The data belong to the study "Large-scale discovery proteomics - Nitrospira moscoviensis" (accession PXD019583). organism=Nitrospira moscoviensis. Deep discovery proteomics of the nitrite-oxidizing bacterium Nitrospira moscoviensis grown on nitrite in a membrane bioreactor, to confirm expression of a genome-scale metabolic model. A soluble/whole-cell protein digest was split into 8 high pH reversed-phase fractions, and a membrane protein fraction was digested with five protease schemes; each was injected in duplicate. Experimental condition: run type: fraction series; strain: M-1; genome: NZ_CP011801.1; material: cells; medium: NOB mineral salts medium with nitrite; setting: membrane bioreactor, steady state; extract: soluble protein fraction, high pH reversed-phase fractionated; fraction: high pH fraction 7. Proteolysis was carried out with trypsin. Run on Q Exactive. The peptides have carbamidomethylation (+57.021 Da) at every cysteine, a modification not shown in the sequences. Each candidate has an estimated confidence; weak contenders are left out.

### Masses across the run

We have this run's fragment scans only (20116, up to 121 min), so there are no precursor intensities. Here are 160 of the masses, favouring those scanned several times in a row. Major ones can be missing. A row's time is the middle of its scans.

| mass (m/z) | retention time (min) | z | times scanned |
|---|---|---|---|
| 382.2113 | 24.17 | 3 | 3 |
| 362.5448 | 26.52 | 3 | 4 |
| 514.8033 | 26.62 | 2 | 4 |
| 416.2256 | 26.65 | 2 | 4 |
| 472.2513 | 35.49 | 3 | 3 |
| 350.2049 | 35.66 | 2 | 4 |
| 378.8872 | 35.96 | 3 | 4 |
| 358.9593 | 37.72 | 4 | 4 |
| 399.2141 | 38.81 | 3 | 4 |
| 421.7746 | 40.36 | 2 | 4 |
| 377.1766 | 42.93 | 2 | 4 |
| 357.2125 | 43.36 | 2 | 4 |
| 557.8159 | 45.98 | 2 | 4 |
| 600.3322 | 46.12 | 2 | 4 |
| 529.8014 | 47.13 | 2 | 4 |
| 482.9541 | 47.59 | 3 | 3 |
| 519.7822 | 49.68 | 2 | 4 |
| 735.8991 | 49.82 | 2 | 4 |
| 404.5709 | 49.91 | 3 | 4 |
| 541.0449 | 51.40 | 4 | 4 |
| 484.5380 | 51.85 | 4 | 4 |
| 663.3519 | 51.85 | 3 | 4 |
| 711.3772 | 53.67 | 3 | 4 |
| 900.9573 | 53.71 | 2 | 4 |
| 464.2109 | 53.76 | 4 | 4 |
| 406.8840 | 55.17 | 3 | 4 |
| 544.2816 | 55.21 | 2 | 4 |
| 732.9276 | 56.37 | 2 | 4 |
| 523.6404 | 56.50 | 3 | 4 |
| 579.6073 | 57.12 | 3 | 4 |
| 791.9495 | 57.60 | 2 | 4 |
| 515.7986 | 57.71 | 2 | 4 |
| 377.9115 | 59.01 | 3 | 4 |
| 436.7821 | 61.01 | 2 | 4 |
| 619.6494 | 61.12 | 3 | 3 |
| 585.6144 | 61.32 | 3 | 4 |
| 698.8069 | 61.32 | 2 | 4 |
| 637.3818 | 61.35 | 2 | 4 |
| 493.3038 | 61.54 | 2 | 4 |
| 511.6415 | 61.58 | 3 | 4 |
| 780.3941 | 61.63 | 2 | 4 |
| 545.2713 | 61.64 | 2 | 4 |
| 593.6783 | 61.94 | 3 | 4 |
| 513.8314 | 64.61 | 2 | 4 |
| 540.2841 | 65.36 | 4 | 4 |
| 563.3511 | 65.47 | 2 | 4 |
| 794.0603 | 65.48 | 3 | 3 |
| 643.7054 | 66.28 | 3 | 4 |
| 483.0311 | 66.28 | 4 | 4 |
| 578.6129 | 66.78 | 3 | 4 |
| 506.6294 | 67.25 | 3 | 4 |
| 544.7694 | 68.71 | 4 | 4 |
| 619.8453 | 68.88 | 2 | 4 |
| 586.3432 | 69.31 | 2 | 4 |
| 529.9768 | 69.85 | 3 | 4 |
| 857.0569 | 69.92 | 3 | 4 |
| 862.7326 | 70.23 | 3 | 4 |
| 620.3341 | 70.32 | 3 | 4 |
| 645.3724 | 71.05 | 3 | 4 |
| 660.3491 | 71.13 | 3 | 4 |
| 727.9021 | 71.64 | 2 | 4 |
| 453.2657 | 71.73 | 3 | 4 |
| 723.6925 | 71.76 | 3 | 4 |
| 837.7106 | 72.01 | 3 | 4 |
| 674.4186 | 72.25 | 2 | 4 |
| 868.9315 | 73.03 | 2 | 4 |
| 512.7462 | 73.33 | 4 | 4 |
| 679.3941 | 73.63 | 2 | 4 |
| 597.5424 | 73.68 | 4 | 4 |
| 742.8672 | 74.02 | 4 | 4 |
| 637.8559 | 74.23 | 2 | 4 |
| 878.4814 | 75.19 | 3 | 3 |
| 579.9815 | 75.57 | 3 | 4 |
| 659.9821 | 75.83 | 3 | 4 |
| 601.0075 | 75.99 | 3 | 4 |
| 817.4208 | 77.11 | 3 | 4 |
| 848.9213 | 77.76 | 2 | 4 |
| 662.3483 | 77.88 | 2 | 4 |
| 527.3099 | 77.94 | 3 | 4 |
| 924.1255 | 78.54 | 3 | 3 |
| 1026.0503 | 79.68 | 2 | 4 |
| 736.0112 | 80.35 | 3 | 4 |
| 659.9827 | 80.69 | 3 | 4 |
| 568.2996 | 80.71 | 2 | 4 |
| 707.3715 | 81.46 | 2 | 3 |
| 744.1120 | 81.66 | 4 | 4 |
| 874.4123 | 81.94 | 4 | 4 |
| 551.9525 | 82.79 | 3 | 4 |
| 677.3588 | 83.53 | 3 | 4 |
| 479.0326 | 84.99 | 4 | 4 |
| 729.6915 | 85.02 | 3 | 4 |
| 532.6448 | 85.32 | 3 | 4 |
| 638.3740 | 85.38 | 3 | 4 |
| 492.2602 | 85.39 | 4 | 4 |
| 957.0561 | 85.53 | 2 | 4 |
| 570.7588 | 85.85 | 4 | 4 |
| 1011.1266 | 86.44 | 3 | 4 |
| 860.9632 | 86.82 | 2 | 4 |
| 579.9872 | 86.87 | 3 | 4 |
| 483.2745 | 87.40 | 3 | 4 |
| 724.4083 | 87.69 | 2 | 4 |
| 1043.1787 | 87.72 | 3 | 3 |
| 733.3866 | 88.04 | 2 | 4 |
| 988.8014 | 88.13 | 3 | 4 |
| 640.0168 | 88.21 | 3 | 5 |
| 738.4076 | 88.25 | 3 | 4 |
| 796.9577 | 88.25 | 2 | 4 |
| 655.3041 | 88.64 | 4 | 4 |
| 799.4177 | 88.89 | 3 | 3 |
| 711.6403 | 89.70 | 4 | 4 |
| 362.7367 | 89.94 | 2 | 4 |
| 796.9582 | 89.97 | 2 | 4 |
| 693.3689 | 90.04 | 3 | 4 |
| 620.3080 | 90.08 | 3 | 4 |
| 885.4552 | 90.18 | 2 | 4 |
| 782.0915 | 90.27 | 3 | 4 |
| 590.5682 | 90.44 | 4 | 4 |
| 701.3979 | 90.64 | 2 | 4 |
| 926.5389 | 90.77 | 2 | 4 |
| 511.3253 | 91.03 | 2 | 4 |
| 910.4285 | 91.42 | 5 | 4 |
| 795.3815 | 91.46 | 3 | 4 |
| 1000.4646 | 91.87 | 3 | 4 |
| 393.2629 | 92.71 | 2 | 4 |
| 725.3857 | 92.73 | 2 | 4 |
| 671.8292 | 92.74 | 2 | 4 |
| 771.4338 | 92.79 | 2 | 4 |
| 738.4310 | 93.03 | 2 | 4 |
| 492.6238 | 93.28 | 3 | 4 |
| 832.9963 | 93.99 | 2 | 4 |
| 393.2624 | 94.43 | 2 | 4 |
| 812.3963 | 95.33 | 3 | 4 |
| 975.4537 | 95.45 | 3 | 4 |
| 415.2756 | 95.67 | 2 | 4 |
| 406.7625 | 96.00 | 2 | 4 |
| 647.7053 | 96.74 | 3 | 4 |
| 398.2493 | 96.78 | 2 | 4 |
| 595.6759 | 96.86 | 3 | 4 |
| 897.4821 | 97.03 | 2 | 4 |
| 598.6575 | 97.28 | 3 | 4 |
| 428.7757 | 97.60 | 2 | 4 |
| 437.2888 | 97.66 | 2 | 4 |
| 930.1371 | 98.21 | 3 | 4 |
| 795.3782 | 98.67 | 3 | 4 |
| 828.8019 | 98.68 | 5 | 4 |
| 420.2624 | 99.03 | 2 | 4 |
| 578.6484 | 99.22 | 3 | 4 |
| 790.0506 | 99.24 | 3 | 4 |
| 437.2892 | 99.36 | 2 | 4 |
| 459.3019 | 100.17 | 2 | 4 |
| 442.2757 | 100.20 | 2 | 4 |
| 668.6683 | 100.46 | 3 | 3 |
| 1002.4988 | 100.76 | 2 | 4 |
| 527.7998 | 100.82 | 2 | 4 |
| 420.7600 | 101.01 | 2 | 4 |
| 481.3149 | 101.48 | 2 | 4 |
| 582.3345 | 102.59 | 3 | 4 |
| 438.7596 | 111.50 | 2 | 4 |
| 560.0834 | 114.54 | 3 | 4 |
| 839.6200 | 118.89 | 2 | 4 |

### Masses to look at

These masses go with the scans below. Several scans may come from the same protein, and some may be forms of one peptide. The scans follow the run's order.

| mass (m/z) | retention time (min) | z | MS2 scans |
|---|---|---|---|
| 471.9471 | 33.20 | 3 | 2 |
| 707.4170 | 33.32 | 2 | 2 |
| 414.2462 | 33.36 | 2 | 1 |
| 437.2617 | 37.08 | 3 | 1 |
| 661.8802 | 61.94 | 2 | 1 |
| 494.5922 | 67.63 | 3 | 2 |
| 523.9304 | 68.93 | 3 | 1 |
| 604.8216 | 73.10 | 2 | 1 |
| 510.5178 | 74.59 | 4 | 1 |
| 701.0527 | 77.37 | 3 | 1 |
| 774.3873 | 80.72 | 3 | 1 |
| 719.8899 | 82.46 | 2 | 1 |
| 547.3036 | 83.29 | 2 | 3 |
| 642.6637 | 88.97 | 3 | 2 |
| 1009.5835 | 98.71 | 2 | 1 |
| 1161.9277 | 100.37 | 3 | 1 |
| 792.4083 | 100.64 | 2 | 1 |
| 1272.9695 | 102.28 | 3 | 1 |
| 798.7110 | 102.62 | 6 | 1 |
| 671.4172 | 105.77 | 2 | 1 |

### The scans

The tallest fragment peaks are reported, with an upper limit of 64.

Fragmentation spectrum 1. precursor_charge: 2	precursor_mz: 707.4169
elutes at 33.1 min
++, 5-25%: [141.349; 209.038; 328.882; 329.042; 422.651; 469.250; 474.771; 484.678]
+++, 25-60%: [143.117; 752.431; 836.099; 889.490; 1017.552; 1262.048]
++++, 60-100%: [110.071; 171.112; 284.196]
Hits:
#1 AVLLGAHAVLNHAK, fairly high
Protein: Putative NAD-dependent alcohol dehydrogenase (NITMOv2_1733, A0A0K2GB28)
Fragment matches: 469.250 y4 | 752.431 y7 | 889.490 y8 | 1017.552 y10 | 171.112 b2 | 284.196 b3 | 143.117 a2 | 110.071 H immonium

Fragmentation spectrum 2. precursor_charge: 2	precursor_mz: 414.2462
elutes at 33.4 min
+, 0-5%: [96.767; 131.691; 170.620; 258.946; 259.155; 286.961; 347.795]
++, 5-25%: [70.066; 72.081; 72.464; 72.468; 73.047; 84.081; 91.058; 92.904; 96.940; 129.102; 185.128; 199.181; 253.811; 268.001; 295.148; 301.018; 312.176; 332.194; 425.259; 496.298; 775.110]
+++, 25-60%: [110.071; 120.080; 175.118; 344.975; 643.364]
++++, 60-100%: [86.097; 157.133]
Hits:
#1 ALFALHR, high
Protein: branched-chain-amino-acid transaminase (ilvE, A0A0K2GI80)
Fragment matches: 175.118 y1 | 312.176 y2 | 425.259 y3 | 496.298 y4 | 643.364 y5 | 185.128 b2 | 332.194 b3 | 295.148 y2-NH3 | 157.133 a2 | 86.097 L/I immonium | 110.071 H immonium | 120.080 F immonium

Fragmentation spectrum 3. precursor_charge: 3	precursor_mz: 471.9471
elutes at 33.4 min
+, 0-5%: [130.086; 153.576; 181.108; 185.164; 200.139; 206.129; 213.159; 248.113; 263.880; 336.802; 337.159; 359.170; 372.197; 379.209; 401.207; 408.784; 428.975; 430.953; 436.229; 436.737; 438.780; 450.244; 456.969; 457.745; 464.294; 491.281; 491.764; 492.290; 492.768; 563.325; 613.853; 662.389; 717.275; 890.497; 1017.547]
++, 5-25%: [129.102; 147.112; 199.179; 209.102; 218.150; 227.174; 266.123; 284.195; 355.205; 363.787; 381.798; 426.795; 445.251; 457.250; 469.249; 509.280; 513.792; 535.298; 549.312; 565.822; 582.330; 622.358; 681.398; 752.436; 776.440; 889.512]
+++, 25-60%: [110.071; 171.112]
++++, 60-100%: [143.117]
The same neutral mass as scan 1, at another charge and at about the same time. Shared peaks include scan 1's b2, b3, y4, y7 and y10.
Hits:
#1 AVLLGAHAVLNHAK, high
Protein: Putative NAD-dependent alcohol dehydrogenase (NITMOv2_1733, A0A0K2GB28)
Fragment matches: 147.112 y1 | 218.150 y2 | 355.205 y3 | 469.249 y4 | 582.330 y5 | 681.398 y6 | 752.436 y7 | 445.251 y8++ | 1017.547 y10 | 509.280 y10++ | 565.822 y11++ | 622.358 y12++ | 171.112 b2 | 284.195 b3 | 662.389 b7 | 129.102 y1-H2O | 130.086 y1-NH3 | 200.139 y2-H2O | 436.737 y8-NH3++ | 613.853 y12-NH3++ | 464.294 b10-H2O++ | 143.117 a2 | 181.108 int. AH-CO | 185.164 int. VL-CO | 199.179 int. LL-CO | 209.102 int. AH | 213.159 int. VL | 227.174 int. LL | 266.123 int. GAH | 337.159 int. GAHA | 379.209 int. LGAH | 436.229 int. LNHA | 110.071 H immonium

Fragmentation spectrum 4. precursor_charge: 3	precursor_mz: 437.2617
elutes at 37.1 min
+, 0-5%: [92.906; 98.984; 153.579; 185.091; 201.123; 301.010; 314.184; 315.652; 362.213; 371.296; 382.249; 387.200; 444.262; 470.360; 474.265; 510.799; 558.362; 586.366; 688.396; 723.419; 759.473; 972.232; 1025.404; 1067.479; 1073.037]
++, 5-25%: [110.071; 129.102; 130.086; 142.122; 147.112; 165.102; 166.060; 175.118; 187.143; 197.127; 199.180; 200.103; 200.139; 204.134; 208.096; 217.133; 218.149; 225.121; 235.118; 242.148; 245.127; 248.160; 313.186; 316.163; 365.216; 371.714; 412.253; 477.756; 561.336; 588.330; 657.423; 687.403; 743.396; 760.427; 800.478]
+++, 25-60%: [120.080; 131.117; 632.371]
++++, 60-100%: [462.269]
Hits: none found

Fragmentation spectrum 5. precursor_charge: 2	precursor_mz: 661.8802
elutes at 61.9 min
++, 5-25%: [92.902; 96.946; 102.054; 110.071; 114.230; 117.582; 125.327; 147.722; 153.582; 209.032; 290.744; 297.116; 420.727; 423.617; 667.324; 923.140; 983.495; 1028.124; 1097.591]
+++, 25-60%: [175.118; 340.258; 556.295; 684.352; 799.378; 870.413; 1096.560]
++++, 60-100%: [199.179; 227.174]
Hits:
#1 LLLLADQPFHR, high
Protein: Putative Pytoene desaturase (NITMOv2_1425, A0A0K2GB88)
Fragment matches: 175.118 y1 | 556.295 y4 | 684.352 y5 | 799.378 y6 | 870.413 y7 | 983.495 y8 | 227.174 b2 | 340.258 b3 | 667.324 y5-NH3 | 199.179 a2 | 110.071 H immonium

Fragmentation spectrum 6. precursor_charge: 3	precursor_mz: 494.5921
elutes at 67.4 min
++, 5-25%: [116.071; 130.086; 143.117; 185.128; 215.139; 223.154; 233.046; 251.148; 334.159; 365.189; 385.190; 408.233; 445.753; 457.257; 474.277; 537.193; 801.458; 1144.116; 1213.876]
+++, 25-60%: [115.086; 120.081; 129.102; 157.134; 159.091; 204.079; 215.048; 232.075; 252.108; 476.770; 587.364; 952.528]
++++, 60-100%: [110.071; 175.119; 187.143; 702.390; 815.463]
Hits:
#1 ACALNHLDIWIR, high
Protein: Putative NAD-dependent alcohol dehydrogenase (NITMOv2_1733, A0A0K2GB28)
Fragment matches: 175.119 y1 | 474.277 y3 | 587.364 y4 | 702.390 y5 | 815.463 y6 | 952.528 y7 | 476.770 y7++ | 232.075 b2 | 334.159 b6++ | 457.257 y3-NH3 | 204.079 a2 | 157.134 int. AL-CO | 185.128 int. AL | 223.154 int. HL-CO | 251.148 int. HL | 252.108 int. NH | 365.189 int. LNH | 110.071 H immonium | 159.091 W immonium

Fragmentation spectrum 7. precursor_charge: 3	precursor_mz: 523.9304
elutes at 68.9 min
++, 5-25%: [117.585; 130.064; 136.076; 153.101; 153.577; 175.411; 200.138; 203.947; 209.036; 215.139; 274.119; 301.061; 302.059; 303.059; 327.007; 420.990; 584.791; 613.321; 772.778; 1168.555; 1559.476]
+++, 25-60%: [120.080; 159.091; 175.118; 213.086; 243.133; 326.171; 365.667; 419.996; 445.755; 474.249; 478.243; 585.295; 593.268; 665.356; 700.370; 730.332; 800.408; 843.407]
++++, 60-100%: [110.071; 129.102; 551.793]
Hits:
#1 KSWPDLLHDAMTR, high
Protein: branched-chain-amino-acid transaminase (ilvE, A0A0K2GI80)
Fragment matches: 175.118 y1 | 478.243 y4 | 593.268 y5 | 730.332 y6 | 365.667 y6++ | 843.407 y7 | 1168.555 y10 | 584.791 y10++ | 326.171 int. PDL | 110.071 H immonium | 159.091 W immonium | 585.295 y10++ isotope

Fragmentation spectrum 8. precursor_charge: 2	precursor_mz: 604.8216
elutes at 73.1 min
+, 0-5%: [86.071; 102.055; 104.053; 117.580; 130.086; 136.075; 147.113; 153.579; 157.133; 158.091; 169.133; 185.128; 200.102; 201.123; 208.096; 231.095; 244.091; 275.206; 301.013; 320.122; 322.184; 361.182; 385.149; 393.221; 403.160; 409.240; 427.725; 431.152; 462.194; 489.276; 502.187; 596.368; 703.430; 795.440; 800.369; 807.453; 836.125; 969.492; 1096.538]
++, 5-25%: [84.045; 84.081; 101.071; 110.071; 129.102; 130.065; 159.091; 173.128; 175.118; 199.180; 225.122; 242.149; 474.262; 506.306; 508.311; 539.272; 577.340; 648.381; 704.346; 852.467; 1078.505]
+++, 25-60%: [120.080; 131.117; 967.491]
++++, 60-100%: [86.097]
Hits:
#1 LQDGFAALAFR, high
Protein: Methionine--tRNA ligase (metG, A0A0K2GGT8)
Fragment matches: 175.118 y1 | 322.184 y2 | 393.221 y3 | 506.306 y4 | 577.340 y5 | 648.381 y6 | 795.440 y7 | 852.467 y8 | 967.491 y9 | 242.149 b2 | 158.091 y1-NH3 | 489.276 y4-NH3 | 539.272 y10-H2O++ | 225.122 b2-NH3 | 157.133 int. AL-CO | 185.128 int. AL | 244.091 int. QD | 320.122 int. DGF | 84.045 Q-NH3 immonium | 86.097 L/I immonium | 101.071 Q immonium | 120.080 F immonium

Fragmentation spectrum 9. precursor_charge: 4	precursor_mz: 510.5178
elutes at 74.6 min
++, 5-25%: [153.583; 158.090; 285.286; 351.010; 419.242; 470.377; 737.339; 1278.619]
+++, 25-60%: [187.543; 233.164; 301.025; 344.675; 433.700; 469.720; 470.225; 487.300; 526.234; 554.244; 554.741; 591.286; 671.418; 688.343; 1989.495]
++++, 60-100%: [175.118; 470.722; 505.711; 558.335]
Hits:
#1 AHRDWAEGQIGFLANVVR, fairly high
Protein: site-specific DNA-methyltransferase (adenine-specific) (NITMOv2_1459, A0A0K2GA90)
Fragment matches: 175.118 y1 | 487.300 y4 | 558.335 y5 | 671.418 y6 | 737.339 b6 | 433.700 b7++ | 526.234 b9++ | 158.090 y1-NH3

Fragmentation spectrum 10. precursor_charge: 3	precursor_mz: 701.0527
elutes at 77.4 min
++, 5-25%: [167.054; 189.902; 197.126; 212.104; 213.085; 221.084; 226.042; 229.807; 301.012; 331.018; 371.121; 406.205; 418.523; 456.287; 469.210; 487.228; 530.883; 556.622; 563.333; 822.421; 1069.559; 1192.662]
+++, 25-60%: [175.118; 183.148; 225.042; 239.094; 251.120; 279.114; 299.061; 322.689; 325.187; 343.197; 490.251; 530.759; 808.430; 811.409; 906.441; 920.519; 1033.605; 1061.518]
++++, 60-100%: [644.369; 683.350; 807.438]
Hits:
#1 VHSYPVQVSALIYPLGTTR, fairly high
Protein: Outer membrane protein beta-barrel domain-containing protein (NITMOv2_2544, A0A0K2GEE2)
Fragment matches: 175.118 y1 | 644.369 y6 | 322.689 y6++ | 807.438 y7 | 920.519 y8 | 1033.605 y9 | 487.228 b4 | 683.350 b6 | 811.409 b7 | 406.205 b7++ | 490.251 b9-H2O++ | 197.126 int. PV | 325.187 int. PVQ

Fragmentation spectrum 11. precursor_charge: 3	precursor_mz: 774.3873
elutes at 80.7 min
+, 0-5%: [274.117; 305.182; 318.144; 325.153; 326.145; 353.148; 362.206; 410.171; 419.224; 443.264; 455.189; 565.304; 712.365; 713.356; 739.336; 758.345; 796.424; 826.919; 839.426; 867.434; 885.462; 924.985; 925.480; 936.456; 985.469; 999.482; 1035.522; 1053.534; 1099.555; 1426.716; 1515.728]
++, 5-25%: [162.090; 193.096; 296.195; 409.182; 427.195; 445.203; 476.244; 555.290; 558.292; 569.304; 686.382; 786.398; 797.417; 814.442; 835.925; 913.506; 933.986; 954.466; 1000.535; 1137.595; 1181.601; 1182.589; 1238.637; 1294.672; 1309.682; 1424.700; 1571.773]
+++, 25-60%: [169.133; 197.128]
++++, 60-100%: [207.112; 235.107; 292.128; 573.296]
Hits:
#1 SFGYPVVFDATHSVQLPGGGGTK, high
Protein: 2-dehydro-3-deoxyphosphooctonate aldolase (kdsA, A0A0K2GGE4)
Fragment matches: 305.182 y3 | 362.206 y4 | 419.224 y5 | 476.244 y6 | 573.296 y7 | 686.382 y8 | 814.442 y9 | 913.506 y10 | 1000.535 y11 | 1137.595 y12 | 569.304 y12++ | 1238.637 y13 | 1309.682 y14 | 1424.700 y15 | 1571.773 y16 | 786.398 y16++ | 835.925 y17++ | 885.462 y18++ | 933.986 y19++ | 235.107 b2 | 292.128 b3 | 455.189 b4 | 555.290 y7-H2O | 796.424 y9-H2O | 797.417 y9-NH3 | 826.919 y17-H2O++ | 924.985 y19-H2O++ | 925.480 y19-NH3++ | 1035.522 y21-NH3++ | 274.117 b3-H2O | 207.112 a2 | 427.195 a4 | 169.133 int. PV-CO | 197.128 int. PV | 296.195 int. PVV | 318.144 int. GYP | 326.145 int. THS | 443.264 int. PVVF | 558.292 int. PVVFD

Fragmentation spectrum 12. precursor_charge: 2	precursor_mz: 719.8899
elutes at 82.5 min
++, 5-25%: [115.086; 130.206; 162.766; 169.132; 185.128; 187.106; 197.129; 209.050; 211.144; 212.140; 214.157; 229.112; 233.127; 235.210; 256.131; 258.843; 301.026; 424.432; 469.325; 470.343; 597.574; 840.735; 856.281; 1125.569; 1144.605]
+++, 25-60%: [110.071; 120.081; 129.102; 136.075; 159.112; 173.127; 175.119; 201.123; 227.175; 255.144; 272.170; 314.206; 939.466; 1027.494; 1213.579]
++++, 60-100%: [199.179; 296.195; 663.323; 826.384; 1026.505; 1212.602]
Hits:
#1 LLSVSIYPYMPR, high
Protein: Methionine--tRNA ligase (metG, A0A0K2GGT8)
Fragment matches: 175.119 y1 | 272.170 y2 | 663.323 y5 | 826.384 y6 | 939.466 y7 | 1026.505 y8 | 1125.569 y9 | 1212.602 y10 | 227.175 b2 | 314.206 b3 | 255.144 y2-NH3 | 296.195 b3-H2O | 199.179 a2 | 159.112 int. SV-CO | 173.127 int. LS-CO | 187.106 int. SV | 201.123 int. LS | 136.075 Y immonium

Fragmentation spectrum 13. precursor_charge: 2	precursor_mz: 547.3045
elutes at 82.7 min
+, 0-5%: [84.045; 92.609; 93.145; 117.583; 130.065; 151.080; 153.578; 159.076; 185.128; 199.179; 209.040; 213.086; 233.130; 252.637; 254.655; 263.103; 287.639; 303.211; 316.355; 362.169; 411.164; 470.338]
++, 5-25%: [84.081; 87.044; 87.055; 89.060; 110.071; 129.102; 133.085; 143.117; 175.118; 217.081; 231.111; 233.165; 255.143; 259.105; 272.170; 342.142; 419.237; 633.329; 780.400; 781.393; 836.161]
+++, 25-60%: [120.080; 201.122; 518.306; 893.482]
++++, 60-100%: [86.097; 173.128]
Hits:
#1 SIIFDVFPR, high
Protein: Xaa-Pro aminopeptidase (pepP, A0A0K2GFL6)
Fragment matches: 175.118 y1 | 272.170 y2 | 419.237 y3 | 518.306 y4 | 633.329 y5 | 780.400 y6 | 893.482 y7 | 201.122 b2 | 255.143 y2-NH3 | 173.128 a2 | 263.103 int. FD | 362.169 int. FDV | 86.097 L/I immonium | 120.080 F immonium

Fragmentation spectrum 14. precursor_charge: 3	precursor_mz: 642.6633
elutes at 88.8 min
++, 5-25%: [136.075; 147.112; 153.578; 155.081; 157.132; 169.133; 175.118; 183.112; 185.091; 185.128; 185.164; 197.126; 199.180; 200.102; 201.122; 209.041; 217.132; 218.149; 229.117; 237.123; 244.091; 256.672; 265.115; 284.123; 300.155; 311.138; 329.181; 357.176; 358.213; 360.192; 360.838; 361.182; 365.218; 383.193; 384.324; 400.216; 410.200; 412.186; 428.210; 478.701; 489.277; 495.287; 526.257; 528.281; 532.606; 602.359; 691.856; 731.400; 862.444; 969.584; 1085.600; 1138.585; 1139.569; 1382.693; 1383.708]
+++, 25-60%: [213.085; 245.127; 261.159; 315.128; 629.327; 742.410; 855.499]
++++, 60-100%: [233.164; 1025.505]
Hits:
#1 FIAPDPFIYMEIKGER, high
Protein: Xaa-Pro aminopeptidase (pepP, A0A0K2GFL6)
Fragment matches: 175.118 y1 | 361.182 y3 | 489.277 y4 | 602.359 y5 | 731.400 y6 | 862.444 y7 | 1025.505 y8 | 1138.585 y9 | 1382.693 y11 | 691.856 y11++ | 261.159 b2 | 526.257 b5-H2O | 233.164 a2 | 284.123 int. APD | 358.213 int. PFI | 136.075 Y immonium
Looks chimeric with: AGADLILTYFAK (2+, m/z 641.85): 147.112 y1 | 200.102 b3 | 218.149 y2 | 315.128 b4 | 365.218 y3 | 428.210 b5 | 528.281 y4 | 629.327 y5 | 742.410 y6

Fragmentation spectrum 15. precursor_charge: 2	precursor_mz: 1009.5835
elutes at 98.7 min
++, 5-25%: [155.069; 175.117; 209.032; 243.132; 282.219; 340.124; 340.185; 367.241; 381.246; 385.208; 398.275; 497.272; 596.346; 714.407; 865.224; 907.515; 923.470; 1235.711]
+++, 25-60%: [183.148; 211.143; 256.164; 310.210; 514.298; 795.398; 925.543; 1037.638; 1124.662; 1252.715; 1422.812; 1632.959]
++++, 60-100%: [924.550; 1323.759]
Hits:
#1 AALEPIVAQSLPISLPLER picked at isotope +1, high
Protein: RNA 2',3'-cyclic phosphodiesterase (NITMOv2_2524, A0A0K2GEC6)
Fragment matches: 175.117 y1 | 514.298 y4 | 714.407 y6 | 924.550 y8 | 1037.638 y9 | 1124.662 y10 | 1252.715 y11 | 1323.759 y12 | 1422.812 y13 | 1632.959 y15 | 256.164 b3 | 385.208 b4 | 497.272 y4-NH3 | 907.515 y8-NH3 | 1235.711 y11-NH3 | 183.148 int. PI-CO | 211.143 int. PI | 243.132 int. LE | 310.210 int. PIV | 340.185 int. LEP | 381.246 int. PIVA

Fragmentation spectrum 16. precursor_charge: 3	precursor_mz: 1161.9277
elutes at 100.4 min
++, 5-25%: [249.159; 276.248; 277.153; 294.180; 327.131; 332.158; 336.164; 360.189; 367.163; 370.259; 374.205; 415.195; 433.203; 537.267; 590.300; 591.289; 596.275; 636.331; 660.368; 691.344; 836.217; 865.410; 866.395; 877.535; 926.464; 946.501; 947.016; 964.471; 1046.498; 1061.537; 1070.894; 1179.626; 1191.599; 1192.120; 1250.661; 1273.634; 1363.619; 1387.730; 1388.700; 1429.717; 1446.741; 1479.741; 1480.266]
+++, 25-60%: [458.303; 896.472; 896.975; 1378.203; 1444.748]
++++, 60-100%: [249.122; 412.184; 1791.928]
Hits:
#1 TFYITTPIYYVNDVPHIGHAYTTVAADVLAR picked at isotope +2, fairly high
Protein: Methionine--tRNA ligase (metG, A0A0K2GGT8)
Fragment matches: 458.303 y4 | 1179.626 y11 | 1250.661 y12 | 1387.730 y13 | 1444.748 y14 | 1791.928 y17 | 896.472 y17++ | 1191.599 y22++ | 1378.203 y25++ | 249.122 b2 | 412.184 b3 | 249.159 int. YI-CO | 277.153 int. YI | 327.131 int. YY | 374.205 int. PIY | 537.267 int. PIYY | 636.331 int. PIYYV | 896.975 y17++ isotope

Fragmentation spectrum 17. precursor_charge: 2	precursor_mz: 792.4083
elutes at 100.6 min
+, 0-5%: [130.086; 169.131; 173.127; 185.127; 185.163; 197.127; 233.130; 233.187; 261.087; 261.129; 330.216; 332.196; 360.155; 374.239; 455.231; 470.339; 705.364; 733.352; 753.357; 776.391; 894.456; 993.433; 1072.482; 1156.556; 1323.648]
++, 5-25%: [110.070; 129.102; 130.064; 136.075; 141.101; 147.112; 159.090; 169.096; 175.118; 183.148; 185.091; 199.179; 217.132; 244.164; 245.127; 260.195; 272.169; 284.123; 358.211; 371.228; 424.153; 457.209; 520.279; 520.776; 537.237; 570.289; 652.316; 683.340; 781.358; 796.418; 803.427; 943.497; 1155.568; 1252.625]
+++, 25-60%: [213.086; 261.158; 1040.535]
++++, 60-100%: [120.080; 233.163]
Relative to scan 14, the neutral mass is about 342.17 Da lighter. Shared peaks include that scan's b2. Shifted by that mass: that scan's y4 to 147.112 (y1 here), y5 to 260.195 (y2 here), y7 to 520.279 (y4 here), y8 to 683.340 (y5 here), y9 to 796.418 (y6 here).
Hits:
#1 FIAPDPFIYMEIK, high
Protein: Xaa-Pro aminopeptidase (pepP, A0A0K2GFL6)
Fragment matches: 147.112 y1 | 260.195 y2 | 520.279 y4 | 683.340 y5 | 796.418 y6 | 943.497 y7 | 1040.535 y8 | 520.776 y8++ | 1155.568 y9 | 1252.625 y10 | 1323.648 y11 | 261.158 b2 | 332.196 b3 | 129.102 y1-H2O | 130.086 y1-NH3 | 371.228 y3-H2O | 233.163 a2 | 141.101 int. AP-CO | 169.096 int. AP | 185.091 int. PD-CO | 185.127 int. IA | 213.086 int. PD | 217.132 int. PF-CO | 245.127 int. PF | 261.087 int. ME | 284.123 int. APD | 358.211 int. PFI | 360.155 int. DPF | 424.153 int. YME | 457.209 int. PDPF | 537.237 int. IYME | 570.289 int. PDPFI | 652.316 int. PFIYM | 733.352 int. PDPFIY | 781.358 int. PFIYME | 120.080 F immonium | 136.075 Y immonium

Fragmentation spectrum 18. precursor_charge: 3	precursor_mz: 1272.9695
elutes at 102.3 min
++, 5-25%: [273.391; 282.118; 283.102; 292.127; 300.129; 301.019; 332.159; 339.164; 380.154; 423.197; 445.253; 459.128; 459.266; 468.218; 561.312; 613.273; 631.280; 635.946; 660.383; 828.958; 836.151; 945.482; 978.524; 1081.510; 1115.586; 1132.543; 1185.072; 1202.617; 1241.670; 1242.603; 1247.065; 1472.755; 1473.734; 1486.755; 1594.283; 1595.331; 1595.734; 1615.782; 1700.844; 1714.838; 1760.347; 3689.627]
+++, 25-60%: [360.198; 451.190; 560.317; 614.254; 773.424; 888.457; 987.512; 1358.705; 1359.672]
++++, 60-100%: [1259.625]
Hits:
#1 QGNPAYPMPLPHISGSDVAGLVEQVGSQVDNVTVGQR, fairly high
Protein: Putative NAD-dependent alcohol dehydrogenase (NITMOv2_1733, A0A0K2GB28)
Fragment matches: 360.198 y3 | 459.266 y4 | 560.317 y5 | 773.424 y7 | 888.457 y8 | 987.512 y9 | 1115.586 y10 | 1202.617 y11 | 1259.625 y12 | 1358.705 y13 | 1486.755 y14 | 1615.782 y15 | 1714.838 y16 | 978.524 y19++ | 300.129 b3 | 468.218 b5 | 631.280 b6 | 1242.603 y12-NH3 | 282.118 b3-H2O | 283.102 b3-NH3 | 380.154 b4-NH3 | 451.190 b5-NH3 | 613.273 b6-H2O | 614.254 b6-NH3 | 332.159 int. PAY | 445.253 int. PLPH

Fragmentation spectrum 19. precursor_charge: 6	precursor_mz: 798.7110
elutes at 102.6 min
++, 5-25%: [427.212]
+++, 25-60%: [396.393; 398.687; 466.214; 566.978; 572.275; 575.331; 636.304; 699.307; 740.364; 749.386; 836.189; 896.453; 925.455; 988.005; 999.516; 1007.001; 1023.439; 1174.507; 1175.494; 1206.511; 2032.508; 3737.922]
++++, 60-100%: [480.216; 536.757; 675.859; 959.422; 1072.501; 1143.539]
Hits: unassigned

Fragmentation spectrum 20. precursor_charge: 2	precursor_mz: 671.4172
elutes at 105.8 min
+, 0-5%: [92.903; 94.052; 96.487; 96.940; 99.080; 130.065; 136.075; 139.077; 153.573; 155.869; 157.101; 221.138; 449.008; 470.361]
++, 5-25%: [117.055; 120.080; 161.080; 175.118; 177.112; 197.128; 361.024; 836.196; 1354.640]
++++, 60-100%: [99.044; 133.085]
Hits: no reliable match

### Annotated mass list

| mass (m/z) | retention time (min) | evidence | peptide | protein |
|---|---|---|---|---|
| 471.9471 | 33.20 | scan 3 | AVLLGAHAVLNHAK | Putative NAD-dependent alcohol dehydrogenase (A0A0K2GB28) |
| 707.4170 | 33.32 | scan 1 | AVLLGAHAVLNHAK | Putative NAD-dependent alcohol dehydrogenase (A0A0K2GB28) |
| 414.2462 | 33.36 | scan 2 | ALFALHR | ilvE |
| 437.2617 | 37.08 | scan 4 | unknown | - |
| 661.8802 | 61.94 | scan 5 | LLLLADQPFHR | Putative Pytoene desaturase (A0A0K2GB88) |
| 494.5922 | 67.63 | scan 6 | ACALNHLDIWIR | Putative NAD-dependent alcohol dehydrogenase (A0A0K2GB28) |
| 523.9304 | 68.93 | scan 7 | KSWPDLLHDAMTR | ilvE |
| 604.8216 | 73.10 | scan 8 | LQDGFAALAFR | metG |
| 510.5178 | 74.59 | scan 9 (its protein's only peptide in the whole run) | AHRDWAEGQIGFLANVVR | site-specific DNA-methyltransferase (adenine-specific) (A0A0K2GA90) (rests on one peptide) |
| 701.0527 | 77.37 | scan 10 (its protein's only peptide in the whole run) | VHSYPVQVSALIYPLGTTR | Outer membrane protein beta-barrel domain-containing protein (A0A0K2GEE2) (rests on one peptide) |
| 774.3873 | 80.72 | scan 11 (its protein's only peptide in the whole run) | SFGYPVVFDATHSVQLPGGGGTK | kdsA (rests on one peptide) |
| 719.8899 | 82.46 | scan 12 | LLSVSIYPYMPR | metG |
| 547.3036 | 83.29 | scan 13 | SIIFDVFPR | pepP |
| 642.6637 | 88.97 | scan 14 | FIAPDPFIYMEIKGER | pepP |
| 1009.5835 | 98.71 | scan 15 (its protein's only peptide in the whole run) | AALEPIVAQSLPISLPLER picked at isotope +1 | RNA 2',3'-cyclic phosphodiesterase (A0A0K2GEC6) (rests on one peptide) |
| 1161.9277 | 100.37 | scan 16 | TFYITTPIYYVNDVPHIGHAYTTVAADVLAR picked at isotope +2 | metG |
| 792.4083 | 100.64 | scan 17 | FIAPDPFIYMEIK | pepP |
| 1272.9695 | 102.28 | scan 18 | QGNPAYPMPLPHISGSDVAGLVEQVGSQVDNVTVGQR | Putative NAD-dependent alcohol dehydrogenase (A0A0K2GB28) |
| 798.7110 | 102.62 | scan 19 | unknown | - |
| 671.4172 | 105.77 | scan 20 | unknown | - |

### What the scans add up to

- Scans 1, 3, 6 and 18: 3 peptides of Putative NAD-dependent alcohol dehydrogenase (NITMOv2_1733, A0A0K2GB28). These scans cover residues 36-84 and 207-220 of its 342 residues.
- Scans 2 and 7: 2 peptides of branched-chain-amino-acid transaminase (ilvE, A0A0K2GI80). These scans cover residues 67-79 and 279-285 of its 290 residues.
- Scans 8, 12 and 16: 3 peptides of Methionine--tRNA ligase (metG, A0A0K2GGT8). These scans cover residues 6-36, 401-411 and 459-470 of its 662 residues.
- Scans 13, 14 and 17: 3 peptides of Xaa-Pro aminopeptidase (pepP, A0A0K2GFL6). These scans cover residues 32-47 and 229-237 of its 383 residues.